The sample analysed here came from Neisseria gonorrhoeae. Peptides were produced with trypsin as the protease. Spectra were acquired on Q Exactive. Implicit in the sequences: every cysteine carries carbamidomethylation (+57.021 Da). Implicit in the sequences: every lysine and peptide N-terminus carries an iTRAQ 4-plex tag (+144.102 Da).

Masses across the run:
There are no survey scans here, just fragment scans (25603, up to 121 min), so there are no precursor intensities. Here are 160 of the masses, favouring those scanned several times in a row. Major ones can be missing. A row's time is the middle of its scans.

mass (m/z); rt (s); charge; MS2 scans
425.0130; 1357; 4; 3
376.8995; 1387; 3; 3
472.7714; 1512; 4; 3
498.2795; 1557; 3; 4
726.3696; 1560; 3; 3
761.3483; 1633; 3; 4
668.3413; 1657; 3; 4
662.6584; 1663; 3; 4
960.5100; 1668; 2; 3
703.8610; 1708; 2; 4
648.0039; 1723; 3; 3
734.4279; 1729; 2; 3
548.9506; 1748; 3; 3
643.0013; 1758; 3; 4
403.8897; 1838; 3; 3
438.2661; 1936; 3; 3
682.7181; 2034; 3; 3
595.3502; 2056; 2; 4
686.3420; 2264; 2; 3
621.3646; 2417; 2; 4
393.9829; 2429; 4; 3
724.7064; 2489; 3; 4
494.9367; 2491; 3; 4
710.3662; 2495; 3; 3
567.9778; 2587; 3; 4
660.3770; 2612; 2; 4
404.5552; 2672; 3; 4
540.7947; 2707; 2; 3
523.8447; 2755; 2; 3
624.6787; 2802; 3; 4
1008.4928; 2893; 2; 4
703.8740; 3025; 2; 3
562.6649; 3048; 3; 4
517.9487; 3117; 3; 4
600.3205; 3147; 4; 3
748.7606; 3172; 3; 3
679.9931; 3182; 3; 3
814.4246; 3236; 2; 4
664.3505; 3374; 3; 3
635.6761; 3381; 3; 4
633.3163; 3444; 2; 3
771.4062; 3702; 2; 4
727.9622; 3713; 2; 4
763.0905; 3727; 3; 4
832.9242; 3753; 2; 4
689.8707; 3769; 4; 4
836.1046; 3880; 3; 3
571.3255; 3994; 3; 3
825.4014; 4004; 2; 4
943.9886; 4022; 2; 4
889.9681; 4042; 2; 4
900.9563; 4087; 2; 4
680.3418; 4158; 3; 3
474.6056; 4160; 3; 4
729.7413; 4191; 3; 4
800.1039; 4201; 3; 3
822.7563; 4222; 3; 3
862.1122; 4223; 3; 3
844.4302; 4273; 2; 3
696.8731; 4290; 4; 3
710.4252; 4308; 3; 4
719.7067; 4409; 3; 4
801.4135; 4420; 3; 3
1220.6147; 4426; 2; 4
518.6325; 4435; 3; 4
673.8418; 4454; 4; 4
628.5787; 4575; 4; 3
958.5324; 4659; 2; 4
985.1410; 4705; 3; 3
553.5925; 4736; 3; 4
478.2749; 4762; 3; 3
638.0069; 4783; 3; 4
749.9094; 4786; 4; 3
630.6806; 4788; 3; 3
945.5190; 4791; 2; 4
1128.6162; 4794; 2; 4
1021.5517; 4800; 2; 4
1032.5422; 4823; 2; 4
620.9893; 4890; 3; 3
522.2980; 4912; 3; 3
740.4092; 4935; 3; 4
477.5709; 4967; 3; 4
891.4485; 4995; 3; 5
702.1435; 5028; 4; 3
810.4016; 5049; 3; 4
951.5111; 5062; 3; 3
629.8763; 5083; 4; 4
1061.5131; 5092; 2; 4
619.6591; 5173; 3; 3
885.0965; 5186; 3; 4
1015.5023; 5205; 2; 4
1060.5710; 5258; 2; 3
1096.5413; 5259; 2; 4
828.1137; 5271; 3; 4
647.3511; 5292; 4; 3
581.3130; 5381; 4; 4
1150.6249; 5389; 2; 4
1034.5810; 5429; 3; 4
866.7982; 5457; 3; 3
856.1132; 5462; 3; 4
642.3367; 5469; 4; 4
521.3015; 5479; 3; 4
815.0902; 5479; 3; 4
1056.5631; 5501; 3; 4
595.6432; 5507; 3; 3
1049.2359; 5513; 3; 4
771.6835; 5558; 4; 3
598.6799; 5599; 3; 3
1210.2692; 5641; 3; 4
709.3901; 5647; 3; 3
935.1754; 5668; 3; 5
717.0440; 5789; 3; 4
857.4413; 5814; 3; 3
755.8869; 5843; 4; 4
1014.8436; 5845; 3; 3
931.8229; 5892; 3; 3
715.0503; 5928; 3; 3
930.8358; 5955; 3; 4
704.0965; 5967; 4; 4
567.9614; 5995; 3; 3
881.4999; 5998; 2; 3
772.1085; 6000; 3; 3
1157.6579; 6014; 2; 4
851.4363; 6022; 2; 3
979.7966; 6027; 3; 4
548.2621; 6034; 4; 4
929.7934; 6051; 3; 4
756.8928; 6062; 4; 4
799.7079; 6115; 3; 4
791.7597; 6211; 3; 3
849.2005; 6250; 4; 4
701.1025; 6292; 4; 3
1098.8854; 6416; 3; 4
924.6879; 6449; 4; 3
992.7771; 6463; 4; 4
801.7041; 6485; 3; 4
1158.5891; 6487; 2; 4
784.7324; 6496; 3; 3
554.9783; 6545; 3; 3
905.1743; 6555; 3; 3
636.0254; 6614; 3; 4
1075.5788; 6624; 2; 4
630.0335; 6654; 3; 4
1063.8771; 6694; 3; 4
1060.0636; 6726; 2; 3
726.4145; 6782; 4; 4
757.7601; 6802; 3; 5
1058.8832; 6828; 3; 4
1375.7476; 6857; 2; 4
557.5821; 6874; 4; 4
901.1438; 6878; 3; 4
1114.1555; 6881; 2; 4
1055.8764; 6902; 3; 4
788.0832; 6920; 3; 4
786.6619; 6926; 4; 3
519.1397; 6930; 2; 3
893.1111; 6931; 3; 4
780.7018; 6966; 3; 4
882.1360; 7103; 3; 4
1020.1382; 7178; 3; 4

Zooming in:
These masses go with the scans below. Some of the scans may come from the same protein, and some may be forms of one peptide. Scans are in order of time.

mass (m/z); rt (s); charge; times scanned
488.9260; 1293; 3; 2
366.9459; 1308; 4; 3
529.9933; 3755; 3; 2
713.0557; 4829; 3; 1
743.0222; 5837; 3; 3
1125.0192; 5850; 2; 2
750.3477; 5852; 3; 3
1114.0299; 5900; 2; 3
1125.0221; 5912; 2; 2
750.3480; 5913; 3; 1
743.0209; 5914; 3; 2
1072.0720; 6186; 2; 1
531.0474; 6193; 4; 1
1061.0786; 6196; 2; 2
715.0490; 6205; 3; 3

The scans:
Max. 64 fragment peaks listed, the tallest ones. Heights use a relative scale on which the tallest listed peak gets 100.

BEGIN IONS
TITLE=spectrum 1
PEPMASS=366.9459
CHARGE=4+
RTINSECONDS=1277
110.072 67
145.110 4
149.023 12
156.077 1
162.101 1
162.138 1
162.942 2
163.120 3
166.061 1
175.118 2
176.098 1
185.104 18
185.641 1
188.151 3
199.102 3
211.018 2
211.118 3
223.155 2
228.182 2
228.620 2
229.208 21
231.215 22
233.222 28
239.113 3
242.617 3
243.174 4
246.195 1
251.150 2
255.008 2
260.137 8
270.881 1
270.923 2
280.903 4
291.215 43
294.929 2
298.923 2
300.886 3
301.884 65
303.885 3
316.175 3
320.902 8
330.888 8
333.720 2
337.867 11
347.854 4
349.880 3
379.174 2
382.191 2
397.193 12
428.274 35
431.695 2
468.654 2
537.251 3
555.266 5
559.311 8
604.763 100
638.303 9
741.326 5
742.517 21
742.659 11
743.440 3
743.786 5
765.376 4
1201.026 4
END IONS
Fragment matches: y1 +K = 291.215; y2 +H = 428.274; y3 +M = 559.311; b1 +N(+0.98) = 260.137; b2 +H = 397.193; b2^2+ = 199.102; b3^2+ +S = 242.617; b4 +A = 555.266; b4-H2O = 537.251; b5-H2O = 638.303; internal-HLM = 382.191; immonium H = 110.072; cleaved tag = 145.110
Sequences that fit:
- N(+0.98)HSATHLMHK, probability 99%
Source protein: Alanine--tRNA ligase (alaS, Q5F7C4)

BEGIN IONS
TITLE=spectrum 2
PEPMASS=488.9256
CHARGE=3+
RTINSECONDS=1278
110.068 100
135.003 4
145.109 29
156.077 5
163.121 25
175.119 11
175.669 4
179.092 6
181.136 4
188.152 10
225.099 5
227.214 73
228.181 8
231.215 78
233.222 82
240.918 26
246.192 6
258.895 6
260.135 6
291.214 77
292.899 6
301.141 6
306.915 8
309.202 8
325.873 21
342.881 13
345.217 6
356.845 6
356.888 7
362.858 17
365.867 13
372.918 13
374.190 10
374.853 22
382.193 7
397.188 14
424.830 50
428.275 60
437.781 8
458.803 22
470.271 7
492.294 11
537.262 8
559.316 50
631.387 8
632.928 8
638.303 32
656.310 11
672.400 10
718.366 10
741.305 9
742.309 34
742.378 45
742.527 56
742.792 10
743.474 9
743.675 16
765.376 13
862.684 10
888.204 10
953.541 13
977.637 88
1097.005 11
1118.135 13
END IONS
Same neutral mass as scan 1, at another charge and at about the same time. Recurring here: that scan's b1, b2, y1, y2 and y3.
Fragment matches: y1 +K = 291.214; y2 +H = 428.275; y3 +M = 559.316; y4 +L = 672.400; b1 +N(+0.98) = 260.135; b2 +H = 397.188; b5 +SAT = 656.310; b4-H2O = 537.262; b5-H2O = 638.303; immonium H = 110.068; cleaved tag = 145.109
Sequences that fit:
- N(+0.98)HSATHLMHK, probability 99%
Source protein: Alanine--tRNA ligase (alaS, Q5F7C4)

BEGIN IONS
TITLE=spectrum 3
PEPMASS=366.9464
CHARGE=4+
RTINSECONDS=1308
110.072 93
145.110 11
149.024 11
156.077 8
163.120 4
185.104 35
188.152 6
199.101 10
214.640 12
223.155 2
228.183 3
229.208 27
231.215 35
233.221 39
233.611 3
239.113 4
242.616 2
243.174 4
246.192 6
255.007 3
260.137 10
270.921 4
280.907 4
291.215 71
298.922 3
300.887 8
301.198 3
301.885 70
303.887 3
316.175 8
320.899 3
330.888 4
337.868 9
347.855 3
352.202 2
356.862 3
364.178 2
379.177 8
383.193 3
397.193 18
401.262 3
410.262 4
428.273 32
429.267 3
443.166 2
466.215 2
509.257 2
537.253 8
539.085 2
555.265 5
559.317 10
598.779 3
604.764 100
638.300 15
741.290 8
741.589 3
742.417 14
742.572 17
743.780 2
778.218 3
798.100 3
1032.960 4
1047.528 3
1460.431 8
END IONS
Same neutral mass as scan 2, at another charge and at about the same time. Shared peaks include scan 2's b1, b2, y1, y2 and y3.
Fragment matches: y1 +K = 291.215; y2 +H = 428.273; y2^2+ = 214.640; y3 +M = 559.317; y8^3+ = 356.862; b1 +N(+0.98) = 260.137; b2 +H = 397.193; b2^2+ = 199.101; b3^2+ +S = 242.616; b4 +A = 555.265; y2-H2O = 410.262; b3-H2O = 466.215; b3-H2O^2+ = 233.611; b4-H2O = 537.253; b5-H2O = 638.300; immonium H = 110.072; cleaved tag = 145.110
Sequences that fit:
- N(+0.98)HSATHLMHK, probability 99%
Source protein: Alanine--tRNA ligase (alaS, Q5F7C4)

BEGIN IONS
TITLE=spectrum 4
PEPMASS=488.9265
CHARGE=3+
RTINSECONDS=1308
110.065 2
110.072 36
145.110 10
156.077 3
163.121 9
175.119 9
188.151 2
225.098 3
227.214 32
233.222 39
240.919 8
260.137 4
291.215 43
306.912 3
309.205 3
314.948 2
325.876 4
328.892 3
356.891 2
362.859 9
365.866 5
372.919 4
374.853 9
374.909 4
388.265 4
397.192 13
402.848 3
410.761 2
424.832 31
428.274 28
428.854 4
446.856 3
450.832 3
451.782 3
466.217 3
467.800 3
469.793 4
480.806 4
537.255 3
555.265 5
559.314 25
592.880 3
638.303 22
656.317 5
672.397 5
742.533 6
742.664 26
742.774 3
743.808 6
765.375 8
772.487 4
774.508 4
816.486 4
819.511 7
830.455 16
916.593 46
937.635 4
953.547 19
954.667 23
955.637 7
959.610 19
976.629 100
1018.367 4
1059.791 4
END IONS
Same neutral mass as scan 3, in a different charge state and at about the same time. The peaks in common include scan 3's b1, b2, b4, y1, y2 and y3.
Fragment matches: y1 +K = 291.215; y2 +H = 428.274; y3 +M = 559.314; y4 +L = 672.397; b1 +N(+0.98) = 260.137; b2 +H = 397.192; b4 +SA = 555.265; b5 +T = 656.317; b3-H2O = 466.217; b4-H2O = 537.255; b5-H2O = 638.303; immonium H = 110.072; cleaved tag = 145.110
Sequences that fit:
- N(+0.98)HSATHLMHK, probability 99%
Source protein: Alanine--tRNA ligase (alaS, Q5F7C4)

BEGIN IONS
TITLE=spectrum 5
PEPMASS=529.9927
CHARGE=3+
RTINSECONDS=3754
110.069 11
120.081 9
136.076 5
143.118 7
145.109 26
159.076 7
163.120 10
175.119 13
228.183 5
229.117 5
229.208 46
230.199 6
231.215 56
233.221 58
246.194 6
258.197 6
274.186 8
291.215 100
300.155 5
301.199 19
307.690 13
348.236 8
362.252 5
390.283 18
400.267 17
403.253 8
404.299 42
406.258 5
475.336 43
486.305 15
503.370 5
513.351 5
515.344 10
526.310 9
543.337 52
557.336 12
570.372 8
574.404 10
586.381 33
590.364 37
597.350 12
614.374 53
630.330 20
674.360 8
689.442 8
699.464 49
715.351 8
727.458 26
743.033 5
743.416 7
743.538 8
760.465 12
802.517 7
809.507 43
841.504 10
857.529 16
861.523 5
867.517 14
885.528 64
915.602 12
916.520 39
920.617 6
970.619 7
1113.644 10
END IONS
Fragment matches: y1 +K = 291.215; y2 +L = 404.299; y3 +A = 475.336; y4 +N(+0.98) = 590.364; y6 +GL = 760.465; y7 +T = 861.523; b3 +RIE = 543.337; b4 +A = 614.374; b4^2+ = 307.690; b5 +I = 727.458; b7 +TG = 885.528; b9 +LN(+0.98) = 1113.644; y1-NH3 = 274.186; b3-NH3 = 526.310; b4-NH3 = 597.350; b7-H2O = 867.517; a3 = 515.344; a4 = 586.381; a5 = 699.464; a7 = 857.529; internal-TG = 159.076; internal-LN(+0.98) = 229.117; internal-LN(+0.98)A = 300.155; cleaved tag = 145.109
Sequences that fit:
- RIEAITGLN(+0.98)ALK, probability 99%
Source protein: Alanine--tRNA ligase (alaS, Q5F7C4)

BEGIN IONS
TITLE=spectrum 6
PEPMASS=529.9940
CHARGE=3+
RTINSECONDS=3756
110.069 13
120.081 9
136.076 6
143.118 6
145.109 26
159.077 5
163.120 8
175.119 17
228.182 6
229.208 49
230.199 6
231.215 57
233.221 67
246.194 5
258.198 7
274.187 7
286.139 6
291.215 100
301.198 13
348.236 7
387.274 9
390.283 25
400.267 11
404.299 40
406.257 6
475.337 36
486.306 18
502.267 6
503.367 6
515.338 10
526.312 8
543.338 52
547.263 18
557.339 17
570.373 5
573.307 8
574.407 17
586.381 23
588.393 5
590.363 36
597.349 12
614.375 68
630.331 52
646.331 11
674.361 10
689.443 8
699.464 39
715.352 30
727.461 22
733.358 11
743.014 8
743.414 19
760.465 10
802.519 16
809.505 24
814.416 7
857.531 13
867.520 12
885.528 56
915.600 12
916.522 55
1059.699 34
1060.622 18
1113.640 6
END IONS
Same precursor as scan 5 and at about the same time. Recurring here: that scan's b5, b7, b9, y1, y2, y3, y4 and y6.
Fragment matches: y1 +K = 291.215; y2 +L = 404.299; y3 +A = 475.337; y4 +N(+0.98) = 590.363; y6 +GL = 760.465; b3 +RIE = 543.338; b4 +A = 614.375; b5 +I = 727.461; b7 +TG = 885.528; b9 +LN(+0.98) = 1113.640; y1-NH3 = 274.187; y2-NH3 = 387.274; b3-NH3 = 526.312; b4-NH3 = 597.349; b7-H2O = 867.520; a3 = 515.338; a4 = 586.381; a5 = 699.464; a7 = 857.531; internal-GLN(+0.98) = 286.139; cleaved tag = 145.109
Sequences that fit:
- RIEAITGLN(+0.98)ALK, probability 99%
Source protein: Alanine--tRNA ligase (alaS, Q5F7C4)

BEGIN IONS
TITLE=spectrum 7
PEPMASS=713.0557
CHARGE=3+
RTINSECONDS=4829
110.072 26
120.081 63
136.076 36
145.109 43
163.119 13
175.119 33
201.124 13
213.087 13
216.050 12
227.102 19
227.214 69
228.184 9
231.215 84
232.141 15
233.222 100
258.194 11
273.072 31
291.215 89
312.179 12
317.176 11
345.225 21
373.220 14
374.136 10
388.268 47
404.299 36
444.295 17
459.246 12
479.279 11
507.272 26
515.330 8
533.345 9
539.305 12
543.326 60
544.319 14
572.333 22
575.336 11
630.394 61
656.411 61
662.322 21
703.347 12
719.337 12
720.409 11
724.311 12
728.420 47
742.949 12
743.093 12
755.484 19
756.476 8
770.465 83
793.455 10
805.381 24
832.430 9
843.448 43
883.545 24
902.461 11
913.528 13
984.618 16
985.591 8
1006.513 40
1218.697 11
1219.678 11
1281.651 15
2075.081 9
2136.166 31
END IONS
Fragment matches: y1 +K = 291.215; y2 +L = 404.299; y3 +E = 533.345; y4 +P = 630.394; y5 +Y = 793.455; b1 +L = 258.194; b4 +VAD = 543.326; b5 +L = 656.411; b6 +V = 755.484; b7 +Q = 883.545; y3-H2O = 515.330; immonium Y = 136.076; cleaved tag = 145.109
Sequences that fit:
- LVADLVQEM(+15.99)GGAYPELK, probability 99%
Source protein: Alanine--tRNA ligase (alaS, Q5F7C4)

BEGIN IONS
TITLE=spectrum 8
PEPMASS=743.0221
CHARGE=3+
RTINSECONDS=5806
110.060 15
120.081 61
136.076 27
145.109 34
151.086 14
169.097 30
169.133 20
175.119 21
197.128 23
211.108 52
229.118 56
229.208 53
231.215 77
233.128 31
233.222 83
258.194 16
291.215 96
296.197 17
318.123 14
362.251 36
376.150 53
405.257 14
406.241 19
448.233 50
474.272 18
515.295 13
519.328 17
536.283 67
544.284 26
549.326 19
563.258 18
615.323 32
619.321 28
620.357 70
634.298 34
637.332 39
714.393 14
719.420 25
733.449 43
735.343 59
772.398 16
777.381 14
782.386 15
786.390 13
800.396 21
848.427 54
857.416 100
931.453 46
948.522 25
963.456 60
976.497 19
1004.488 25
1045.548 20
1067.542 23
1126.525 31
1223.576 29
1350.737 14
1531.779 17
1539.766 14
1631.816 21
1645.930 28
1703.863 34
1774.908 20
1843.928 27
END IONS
Fragment matches: y1 +R = 175.119; y3 +IC = 448.233; y4 +D = 563.258; y5 +A = 634.298; y6 +T = 735.343; y7 +L = 848.427; y8 +D = 963.456; y9 +Y = 1126.525; y10 +P = 1223.576; b1 +L = 258.194; b3 +YD = 536.283; b4 +T = 637.332; b5 +Y = 800.396; b6 +G = 857.416; b7 +F = 1004.488; y2-NH3 = 318.123; b4-H2O = 619.321; b5-H2O = 782.386; a5 = 772.398; internal-PYD = 376.150; immonium F = 120.081; immonium Y = 136.076; cleaved tag = 145.109
Sequences that fit:
- LYDTYGFPYDLTADICR, probability 99%
Source protein: Alanine--tRNA ligase (alaS, Q5F7C4)

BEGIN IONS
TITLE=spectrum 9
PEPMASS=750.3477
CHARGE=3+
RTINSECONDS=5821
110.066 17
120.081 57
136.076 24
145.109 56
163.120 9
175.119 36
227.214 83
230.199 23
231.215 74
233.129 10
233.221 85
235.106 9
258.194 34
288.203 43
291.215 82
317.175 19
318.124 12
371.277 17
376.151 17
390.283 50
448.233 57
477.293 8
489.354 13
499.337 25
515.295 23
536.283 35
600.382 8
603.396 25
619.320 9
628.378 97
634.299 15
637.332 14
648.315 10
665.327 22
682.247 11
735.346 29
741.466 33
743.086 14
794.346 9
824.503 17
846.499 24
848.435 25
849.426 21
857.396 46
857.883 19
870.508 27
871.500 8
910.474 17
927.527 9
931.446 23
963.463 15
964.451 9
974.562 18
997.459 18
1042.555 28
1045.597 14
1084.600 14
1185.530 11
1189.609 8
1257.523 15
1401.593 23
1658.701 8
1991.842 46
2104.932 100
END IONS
Against scan 8, the neutral mass is about 21.98 Da heavier. Recurring here: that scan's b1, b3, b4, y1, y3, y5, y6 and y7.
Fragment matches: y1 +R = 175.119; y3 +IC = 448.233; y5 +AD = 634.299; y6 +T = 735.346; y7 +L = 848.435; y16 = 1991.842; b1 +L = 258.194; b3 +YD = 536.283; b4 +T = 637.332; y2-NH3 = 318.124; b4-H2O = 619.320; a1 = 230.199; immonium F = 120.081; immonium Y = 136.076; cleaved tag = 145.109
Sequences that fit:
- LYDTYGFPYDLTADICR, carrying a sodium ion in place of a proton (+21.982 Da) at an undetermined site, probability 90%
Source protein: Alanine--tRNA ligase (alaS, Q5F7C4)

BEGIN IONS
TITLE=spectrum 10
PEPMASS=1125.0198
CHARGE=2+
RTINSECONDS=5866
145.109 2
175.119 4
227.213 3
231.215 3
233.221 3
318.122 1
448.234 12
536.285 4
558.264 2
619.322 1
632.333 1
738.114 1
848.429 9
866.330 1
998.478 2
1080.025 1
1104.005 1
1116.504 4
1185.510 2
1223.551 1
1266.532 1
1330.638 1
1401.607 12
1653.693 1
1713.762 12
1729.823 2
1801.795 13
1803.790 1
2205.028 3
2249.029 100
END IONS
Fragment matches: y1 +R = 175.119; y3 +IC = 448.234; y7 = 848.429; y14 = 1713.762; b3 +LYD = 536.285; b10 = 1401.607; b14 = 1801.795; y2-NH3 = 318.122; b4-H2O = 619.322; parent-NH3^2+ = 1116.504; parent = 2249.029; cleaved tag = 145.109
Sequences that fit:
- LYDTYGFPYDLTADICR plus a sodium ion in place of a proton (+21.982 Da), site not determined, probability 40%
Source protein: Alanine--tRNA ligase (alaS, Q5F7C4), if the peptide is right

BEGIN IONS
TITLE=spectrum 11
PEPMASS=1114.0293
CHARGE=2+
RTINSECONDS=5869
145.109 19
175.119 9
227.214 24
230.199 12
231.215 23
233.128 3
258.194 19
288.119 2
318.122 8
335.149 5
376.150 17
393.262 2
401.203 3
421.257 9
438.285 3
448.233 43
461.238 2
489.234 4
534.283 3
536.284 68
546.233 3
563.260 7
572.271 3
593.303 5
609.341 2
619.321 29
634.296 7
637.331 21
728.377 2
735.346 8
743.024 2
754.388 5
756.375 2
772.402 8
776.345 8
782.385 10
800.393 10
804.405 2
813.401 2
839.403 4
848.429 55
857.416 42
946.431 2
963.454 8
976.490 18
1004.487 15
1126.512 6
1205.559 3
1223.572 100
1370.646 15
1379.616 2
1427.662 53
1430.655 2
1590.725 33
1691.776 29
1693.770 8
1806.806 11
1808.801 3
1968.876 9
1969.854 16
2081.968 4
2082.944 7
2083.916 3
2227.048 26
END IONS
The same neutral mass as scan 8, in a different charge state. The peaks in common include scan 8's y3, y4, y5, y6, y7, y8, y9 and y10.
Fragment matches: y1 +R = 175.119; y2 +C = 335.149; y3 +I = 448.233; y4 +D = 563.260; y5 +A = 634.296; y6 +T = 735.346; y7 +L = 848.429; y8 +D = 963.454; y9 +Y = 1126.512; y10 +P = 1223.572; y11 +F = 1370.646; y12 +G = 1427.662; y13 +Y = 1590.725; y14 +T = 1691.776; y15 +D = 1806.806; y16 +Y = 1969.854; b1 +L = 258.194; b2 +Y = 421.257; b3 +D = 536.284; b4 +T = 637.331; b5 +Y = 800.393; b6 +G = 857.416; b7 +F = 1004.487; b10 +PYD = 1379.616; y2-NH3 = 318.122; y4-NH3 = 546.233; y8-NH3 = 946.431; y10-H2O = 1205.559; b4-H2O = 619.321; b5-H2O = 782.385; b6-H2O = 839.403; a1 = 230.199; a2 = 393.262; a5 = 772.402; a7 = 976.490; parent = 2227.048; internal-TAD = 288.119; internal-PYD = 376.150; internal-DLTA = 401.203; internal-PYDL = 489.234; cleaved tag = 145.109
Sequences that fit:
- LYDTYGFPYDLTADICR, probability 99%
Source protein: Alanine--tRNA ligase (alaS, Q5F7C4)

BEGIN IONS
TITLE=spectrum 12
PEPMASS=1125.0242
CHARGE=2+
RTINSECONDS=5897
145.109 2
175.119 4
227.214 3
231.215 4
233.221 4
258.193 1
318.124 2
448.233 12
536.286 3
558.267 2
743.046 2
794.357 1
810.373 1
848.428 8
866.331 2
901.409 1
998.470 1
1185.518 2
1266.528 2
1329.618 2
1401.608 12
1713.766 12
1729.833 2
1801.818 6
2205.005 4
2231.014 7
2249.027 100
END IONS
Fragment matches: y1 +R = 175.119; y3 +IC = 448.233; y7 = 848.428; y14 = 1713.766; b1 +L = 258.193; b3 +YD = 536.286; b10 = 1401.608; b14 = 1801.818; y2-NH3 = 318.124; parent = 2249.027; cleaved tag = 145.109
Sequences that fit:
- LYDTYGFPYDLTADICR + a sodium ion in place of a proton (+21.982 Da) (site open), probability 40%
Source protein: Alanine--tRNA ligase (alaS, Q5F7C4), if the peptide is right

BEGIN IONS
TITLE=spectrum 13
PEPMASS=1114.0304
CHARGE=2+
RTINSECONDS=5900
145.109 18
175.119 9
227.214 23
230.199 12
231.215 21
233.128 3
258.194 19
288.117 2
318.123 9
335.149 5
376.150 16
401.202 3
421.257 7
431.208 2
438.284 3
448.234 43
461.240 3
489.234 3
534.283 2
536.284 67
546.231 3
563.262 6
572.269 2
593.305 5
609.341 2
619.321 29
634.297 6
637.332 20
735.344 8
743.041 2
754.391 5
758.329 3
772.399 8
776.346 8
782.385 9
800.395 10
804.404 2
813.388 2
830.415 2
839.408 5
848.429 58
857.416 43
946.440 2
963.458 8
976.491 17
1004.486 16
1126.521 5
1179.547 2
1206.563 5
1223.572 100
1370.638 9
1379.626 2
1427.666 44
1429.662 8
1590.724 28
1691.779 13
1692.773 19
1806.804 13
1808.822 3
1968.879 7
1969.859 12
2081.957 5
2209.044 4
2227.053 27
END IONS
Same neutral mass as scan 8, at another charge, but 2 min later. Recurring here: scan 8's y3, y4, y5, y6, y7, y8, y9 and y10.
Fragment matches: y1 +R = 175.119; y2 +C = 335.149; y3 +I = 448.234; y4 +D = 563.262; y5 +A = 634.297; y6 +T = 735.344; y7 +L = 848.429; y8 +D = 963.458; y9 +Y = 1126.521; y10 +P = 1223.572; y11 +F = 1370.638; y12 +G = 1427.666; y13 +Y = 1590.724; y14 +T = 1691.779; y15 +D = 1806.804; y16 +Y = 1969.859; b1 +L = 258.194; b2 +Y = 421.257; b3 +D = 536.284; b4 +T = 637.332; b5 +Y = 800.395; b6 +G = 857.416; b7 +F = 1004.486; b10 +PYD = 1379.626; y2-NH3 = 318.123; y3-NH3 = 431.208; y4-NH3 = 546.231; y7-H2O = 830.415; b4-H2O = 619.321; b5-H2O = 782.385; b6-H2O = 839.408; a1 = 230.199; a4 = 609.341; a5 = 772.399; a7 = 976.491; parent = 2227.053; internal-TAD = 288.117; internal-PYD = 376.150; internal-DLTA = 401.202; internal-PYDL = 489.234; cleaved tag = 145.109; y14 13C = 1692.773
Sequences that fit:
- LYDTYGFPYDLTADICR, probability 99%
Source protein: Alanine--tRNA ligase (alaS, Q5F7C4)

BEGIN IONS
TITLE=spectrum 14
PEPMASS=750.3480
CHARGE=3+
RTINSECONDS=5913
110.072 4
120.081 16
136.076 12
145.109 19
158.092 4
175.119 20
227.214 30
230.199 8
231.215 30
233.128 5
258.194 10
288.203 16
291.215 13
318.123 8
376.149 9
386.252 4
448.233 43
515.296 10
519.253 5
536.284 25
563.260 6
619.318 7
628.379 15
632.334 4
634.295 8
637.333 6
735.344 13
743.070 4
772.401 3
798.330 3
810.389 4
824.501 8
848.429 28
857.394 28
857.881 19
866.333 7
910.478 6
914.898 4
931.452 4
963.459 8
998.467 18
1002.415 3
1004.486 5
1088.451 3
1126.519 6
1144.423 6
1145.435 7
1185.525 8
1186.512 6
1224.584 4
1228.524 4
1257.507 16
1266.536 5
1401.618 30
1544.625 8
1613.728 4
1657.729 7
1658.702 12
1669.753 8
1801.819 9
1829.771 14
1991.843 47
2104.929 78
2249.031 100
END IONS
Fragment matches: -
Sequences that fit: unknown

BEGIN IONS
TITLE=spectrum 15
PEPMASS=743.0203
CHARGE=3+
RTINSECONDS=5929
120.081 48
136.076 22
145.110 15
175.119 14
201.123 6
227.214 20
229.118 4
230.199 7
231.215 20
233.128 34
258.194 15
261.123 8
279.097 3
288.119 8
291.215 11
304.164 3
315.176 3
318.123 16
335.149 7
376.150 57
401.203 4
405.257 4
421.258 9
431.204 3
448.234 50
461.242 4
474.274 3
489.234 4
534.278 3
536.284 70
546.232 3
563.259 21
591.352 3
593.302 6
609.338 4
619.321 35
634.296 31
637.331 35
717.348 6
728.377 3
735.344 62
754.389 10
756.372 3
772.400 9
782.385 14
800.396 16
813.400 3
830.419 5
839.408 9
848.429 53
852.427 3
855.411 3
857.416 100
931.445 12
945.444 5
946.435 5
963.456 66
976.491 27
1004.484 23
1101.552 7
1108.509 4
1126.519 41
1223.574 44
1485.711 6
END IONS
The same neutral mass as scan 11, at another charge. Shared peaks include scan 11's y3, y4, y5, y6, y7, y8, y9 and y10.
Fragment matches: y1 +R = 175.119; y2 +C = 335.149; y3 +I = 448.234; y4 +D = 563.259; y5 +A = 634.296; y6 +T = 735.344; y7 +L = 848.429; y8 +D = 963.456; y9 +Y = 1126.519; y10 +P = 1223.574; b1 +L = 258.194; b2 +Y = 421.258; b3 +D = 536.284; b4 +T = 637.331; b5 +Y = 800.396; b6 +G = 857.416; b7 +F = 1004.484; y2-NH3 = 318.123; y3-NH3 = 431.204; y4-NH3 = 546.232; y7-H2O = 830.419; y8-H2O = 945.444; y8-NH3 = 946.435; y9-H2O = 1108.509; b4-H2O = 619.321; b5-H2O = 782.385; b6-H2O = 839.408; a1 = 230.199; a4 = 609.338; a5 = 772.400; a7 = 976.491; internal-DL-CO = 201.123; internal-DL = 229.118; internal-PY-CO = 233.128; internal-PY = 261.123; internal-YD = 279.097; internal-TAD = 288.119; internal-PYD = 376.150; internal-DLTA = 401.203; internal-PYDL = 489.234; immonium F = 120.081; immonium Y = 136.076; cleaved tag = 145.110
Sequences that fit:
- LYDTYGFPYDLTADICR, probability 99%
Source protein: Alanine--tRNA ligase (alaS, Q5F7C4)

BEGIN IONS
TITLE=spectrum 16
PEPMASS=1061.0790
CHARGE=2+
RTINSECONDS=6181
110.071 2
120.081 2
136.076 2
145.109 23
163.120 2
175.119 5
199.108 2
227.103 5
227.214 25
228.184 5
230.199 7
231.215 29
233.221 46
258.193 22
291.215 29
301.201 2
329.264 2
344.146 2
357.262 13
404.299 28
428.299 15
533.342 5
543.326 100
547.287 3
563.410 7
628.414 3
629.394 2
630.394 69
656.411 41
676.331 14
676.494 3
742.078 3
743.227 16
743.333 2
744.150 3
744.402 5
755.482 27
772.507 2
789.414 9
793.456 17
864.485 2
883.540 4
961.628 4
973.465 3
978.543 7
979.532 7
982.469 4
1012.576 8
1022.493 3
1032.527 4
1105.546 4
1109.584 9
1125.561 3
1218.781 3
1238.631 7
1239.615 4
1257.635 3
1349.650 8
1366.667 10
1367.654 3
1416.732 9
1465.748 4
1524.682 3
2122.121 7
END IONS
Compared with scan 7, this peptide measures about 16.00 Da lighter. Recurring here: that scan's b5, b6, b7, y1, y2, y3, y4 and y5.
Fragment matches: y1 +K = 291.215; y2 +L = 404.299; y3 +E = 533.342; y4 +P = 630.394; y5 +Y = 793.456; y8 +GGA = 978.543; y9 +M = 1109.584; y10 +E = 1238.631; y12 +VQ = 1465.748; b1 +L = 258.193; b2 +V = 357.262; b3 +A = 428.299; b4 +D = 543.326; b5 +L = 656.411; b6 +V = 755.482; b7 +Q = 883.540; b8 +E = 1012.576; y11-NH3 = 1349.650; a1 = 230.199; a2 = 329.264; a5 = 628.414; internal-PE-CO = 199.108; internal-PE = 227.103; immonium Y = 136.076; cleaved tag = 145.109
Sequences that fit:
- LVADLVQEMGGAYPELK, probability 99%
Source protein: Alanine--tRNA ligase (alaS, Q5F7C4)

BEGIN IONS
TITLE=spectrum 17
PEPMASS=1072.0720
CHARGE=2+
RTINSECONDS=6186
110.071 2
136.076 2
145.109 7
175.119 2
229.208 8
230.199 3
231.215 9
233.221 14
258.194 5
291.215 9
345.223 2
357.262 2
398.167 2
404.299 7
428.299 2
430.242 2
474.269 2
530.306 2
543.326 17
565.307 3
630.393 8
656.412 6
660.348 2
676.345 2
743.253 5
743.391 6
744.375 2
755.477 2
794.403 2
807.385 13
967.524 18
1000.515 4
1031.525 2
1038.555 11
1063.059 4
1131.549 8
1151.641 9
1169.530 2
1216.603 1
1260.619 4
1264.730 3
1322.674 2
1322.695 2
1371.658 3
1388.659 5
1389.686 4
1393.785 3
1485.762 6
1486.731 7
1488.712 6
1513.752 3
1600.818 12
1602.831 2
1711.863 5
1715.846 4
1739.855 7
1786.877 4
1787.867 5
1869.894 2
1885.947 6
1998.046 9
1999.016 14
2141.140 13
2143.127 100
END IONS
Fragment matches: -
Sequences that fit: no reliable match

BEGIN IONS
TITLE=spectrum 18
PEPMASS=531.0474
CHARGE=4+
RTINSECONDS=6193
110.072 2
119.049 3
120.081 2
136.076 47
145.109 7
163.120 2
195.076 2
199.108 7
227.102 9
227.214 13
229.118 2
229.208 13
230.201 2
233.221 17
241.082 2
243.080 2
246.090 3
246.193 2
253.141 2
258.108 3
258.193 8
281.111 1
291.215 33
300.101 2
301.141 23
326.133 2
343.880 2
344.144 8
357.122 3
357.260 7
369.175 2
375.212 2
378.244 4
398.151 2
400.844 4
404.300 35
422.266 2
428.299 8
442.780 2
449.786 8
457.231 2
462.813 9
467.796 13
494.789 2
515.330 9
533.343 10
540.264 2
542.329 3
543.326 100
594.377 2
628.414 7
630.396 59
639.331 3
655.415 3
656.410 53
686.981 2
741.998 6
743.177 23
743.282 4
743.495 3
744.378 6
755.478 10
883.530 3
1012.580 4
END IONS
The same neutral mass as scan 16, at another charge and at about the same time. Shared peaks include scan 16's b5, b6, b7, b8, y1, y2, y3 and y4.
Fragment matches: y1 +K = 291.215; y2 +L = 404.300; y3 +E = 533.343; y4 +P = 630.396; b1 +L = 258.193; b2 +V = 357.260; b3 +A = 428.299; b4 +D = 543.326; b5 +L = 656.410; b6 +V = 755.478; b7 +Q = 883.530; b8 +E = 1012.580; y3-H2O = 515.330; a1 = 230.201; a5 = 628.414; internal-PE-CO = 199.108; internal-PE = 227.102; internal-DL = 229.118; internal-MGG = 246.090; internal-QE = 258.108; immonium Y = 136.076; cleaved tag = 145.109
Sequences that fit:
- LVADLVQEMGGAYPELK, probability 90%
Source protein: Alanine--tRNA ligase (alaS, Q5F7C4)

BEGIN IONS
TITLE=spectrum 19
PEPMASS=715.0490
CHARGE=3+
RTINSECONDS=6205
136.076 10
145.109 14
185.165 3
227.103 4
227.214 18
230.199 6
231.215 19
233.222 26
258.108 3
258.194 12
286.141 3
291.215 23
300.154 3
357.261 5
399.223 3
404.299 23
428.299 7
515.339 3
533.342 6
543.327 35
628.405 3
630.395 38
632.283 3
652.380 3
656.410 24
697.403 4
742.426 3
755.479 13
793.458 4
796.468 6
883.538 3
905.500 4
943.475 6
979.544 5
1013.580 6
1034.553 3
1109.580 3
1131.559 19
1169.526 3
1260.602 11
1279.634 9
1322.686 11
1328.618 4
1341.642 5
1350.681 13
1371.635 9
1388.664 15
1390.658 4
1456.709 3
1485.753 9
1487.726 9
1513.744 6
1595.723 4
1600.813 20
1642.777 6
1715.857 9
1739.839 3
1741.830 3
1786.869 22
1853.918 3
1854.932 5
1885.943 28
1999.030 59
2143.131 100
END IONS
Relative to scan 18, the neutral mass is about 21.96 Da heavier. Recurring here: that scan's b4, b5, b6, b7, y1, y2, y3 and y4. Moved by the same mass: that scan's b8 to 1034.553.
Fragment matches: y1 +K = 291.215; y2 +L = 404.299; y3 +E = 533.342; y4 +P = 630.395; y5 +Y = 793.458; y9 = 1109.580; y10 +E(+21.98) = 1260.602; y11 +Q = 1388.664; y12 +V = 1487.726; y13 +L = 1600.813; y15 +AD = 1786.869; y16 +V = 1885.943; y16^2+ = 943.475; b1 +L = 258.194; b2 +V = 357.261; b3 +A = 428.299; b4 +D = 543.327; b5 +L = 656.410; b6 +V = 755.479; b7 +Q = 883.538; b8 +E(+21.98) = 1034.553; b11 +MGG = 1279.634; b12 +A = 1350.681; b13 +Y = 1513.744; b15 +PE = 1739.839; y11-NH3 = 1371.635; a1 = 230.199; a12 = 1322.686; a13 = 1485.753; parent = 2143.131; internal-PE = 227.103; internal-VAD = 286.141; internal-ADL = 300.154; internal-VADL = 399.223; immonium Y = 136.076; cleaved tag = 145.109
Sequences that fit:
- LVADLVQEMGGAYPELK plus a sodium ion in place of a proton (+21.982 Da), site not determined, probability 90%
Source protein: Alanine--tRNA ligase (alaS, Q5F7C4)

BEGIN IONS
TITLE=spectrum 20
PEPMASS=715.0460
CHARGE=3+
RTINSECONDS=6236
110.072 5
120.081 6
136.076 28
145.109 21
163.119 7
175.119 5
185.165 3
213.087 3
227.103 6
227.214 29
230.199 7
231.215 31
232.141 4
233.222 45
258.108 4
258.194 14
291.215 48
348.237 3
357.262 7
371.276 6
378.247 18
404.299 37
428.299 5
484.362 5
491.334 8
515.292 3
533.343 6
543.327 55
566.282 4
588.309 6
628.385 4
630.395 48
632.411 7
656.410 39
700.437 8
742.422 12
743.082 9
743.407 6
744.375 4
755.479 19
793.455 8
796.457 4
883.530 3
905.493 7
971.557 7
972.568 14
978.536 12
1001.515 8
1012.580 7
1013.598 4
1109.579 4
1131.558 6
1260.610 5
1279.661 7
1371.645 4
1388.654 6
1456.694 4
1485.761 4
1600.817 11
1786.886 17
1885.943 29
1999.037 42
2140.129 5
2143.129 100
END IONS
Same neutral mass and time as scan 19, whose y4, y5, y9, y10, y11, y13, y15 and y16 recur. So it is probably the same peptide, though this scan can't settle it alone.
Fragment matches: -
Sequences that fit: not identified

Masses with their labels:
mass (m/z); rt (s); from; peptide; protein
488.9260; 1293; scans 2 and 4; N(+0.98)HSATHLMHK; alaS
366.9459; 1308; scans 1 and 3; N(+0.98)HSATHLMHK; alaS
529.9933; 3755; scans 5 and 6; RIEAITGLN(+0.98)ALK; alaS
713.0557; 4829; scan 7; LVADLVQEM(+15.99)GGAYPELK; alaS
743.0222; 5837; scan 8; LYDTYGFPYDLTADICR; alaS
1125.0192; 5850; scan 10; LYDTYGFPYDLTADICR with a sodium ion in place of a proton (+21.982 Da) (unlocalised) (only a guess); alaS, if the peptide is right
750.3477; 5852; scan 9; LYDTYGFPYDLTADICR plus a sodium ion in place of a proton (+21.982 Da), site not determined; alaS
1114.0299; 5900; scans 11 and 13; LYDTYGFPYDLTADICR; alaS
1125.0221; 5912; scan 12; LYDTYGFPYDLTADICR plus a sodium ion in place of a proton (+21.982 Da), site not determined (only a guess); alaS, if the peptide is right
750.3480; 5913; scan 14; unknown; -
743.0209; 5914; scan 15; LYDTYGFPYDLTADICR; alaS
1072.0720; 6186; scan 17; unknown; -
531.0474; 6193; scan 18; LVADLVQEMGGAYPELK; alaS
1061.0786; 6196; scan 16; LVADLVQEMGGAYPELK; alaS
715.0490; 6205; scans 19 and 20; LVADLVQEMGGAYPELK with a sodium ion in place of a proton (+21.982 Da) (unlocalised); alaS

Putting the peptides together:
- Scans 1, 2, 3, 4, 5, 6, 7, 8, 9, 11, 13, 15, 16, 18 and 19: 4 peptides of Alanine--tRNA ligase (alaS, Q5F7C4). These scans cover residues 333-349, 396-412, 561-570 and 692-703 of its 874 residues. Scans 10 and 12 may belong here too.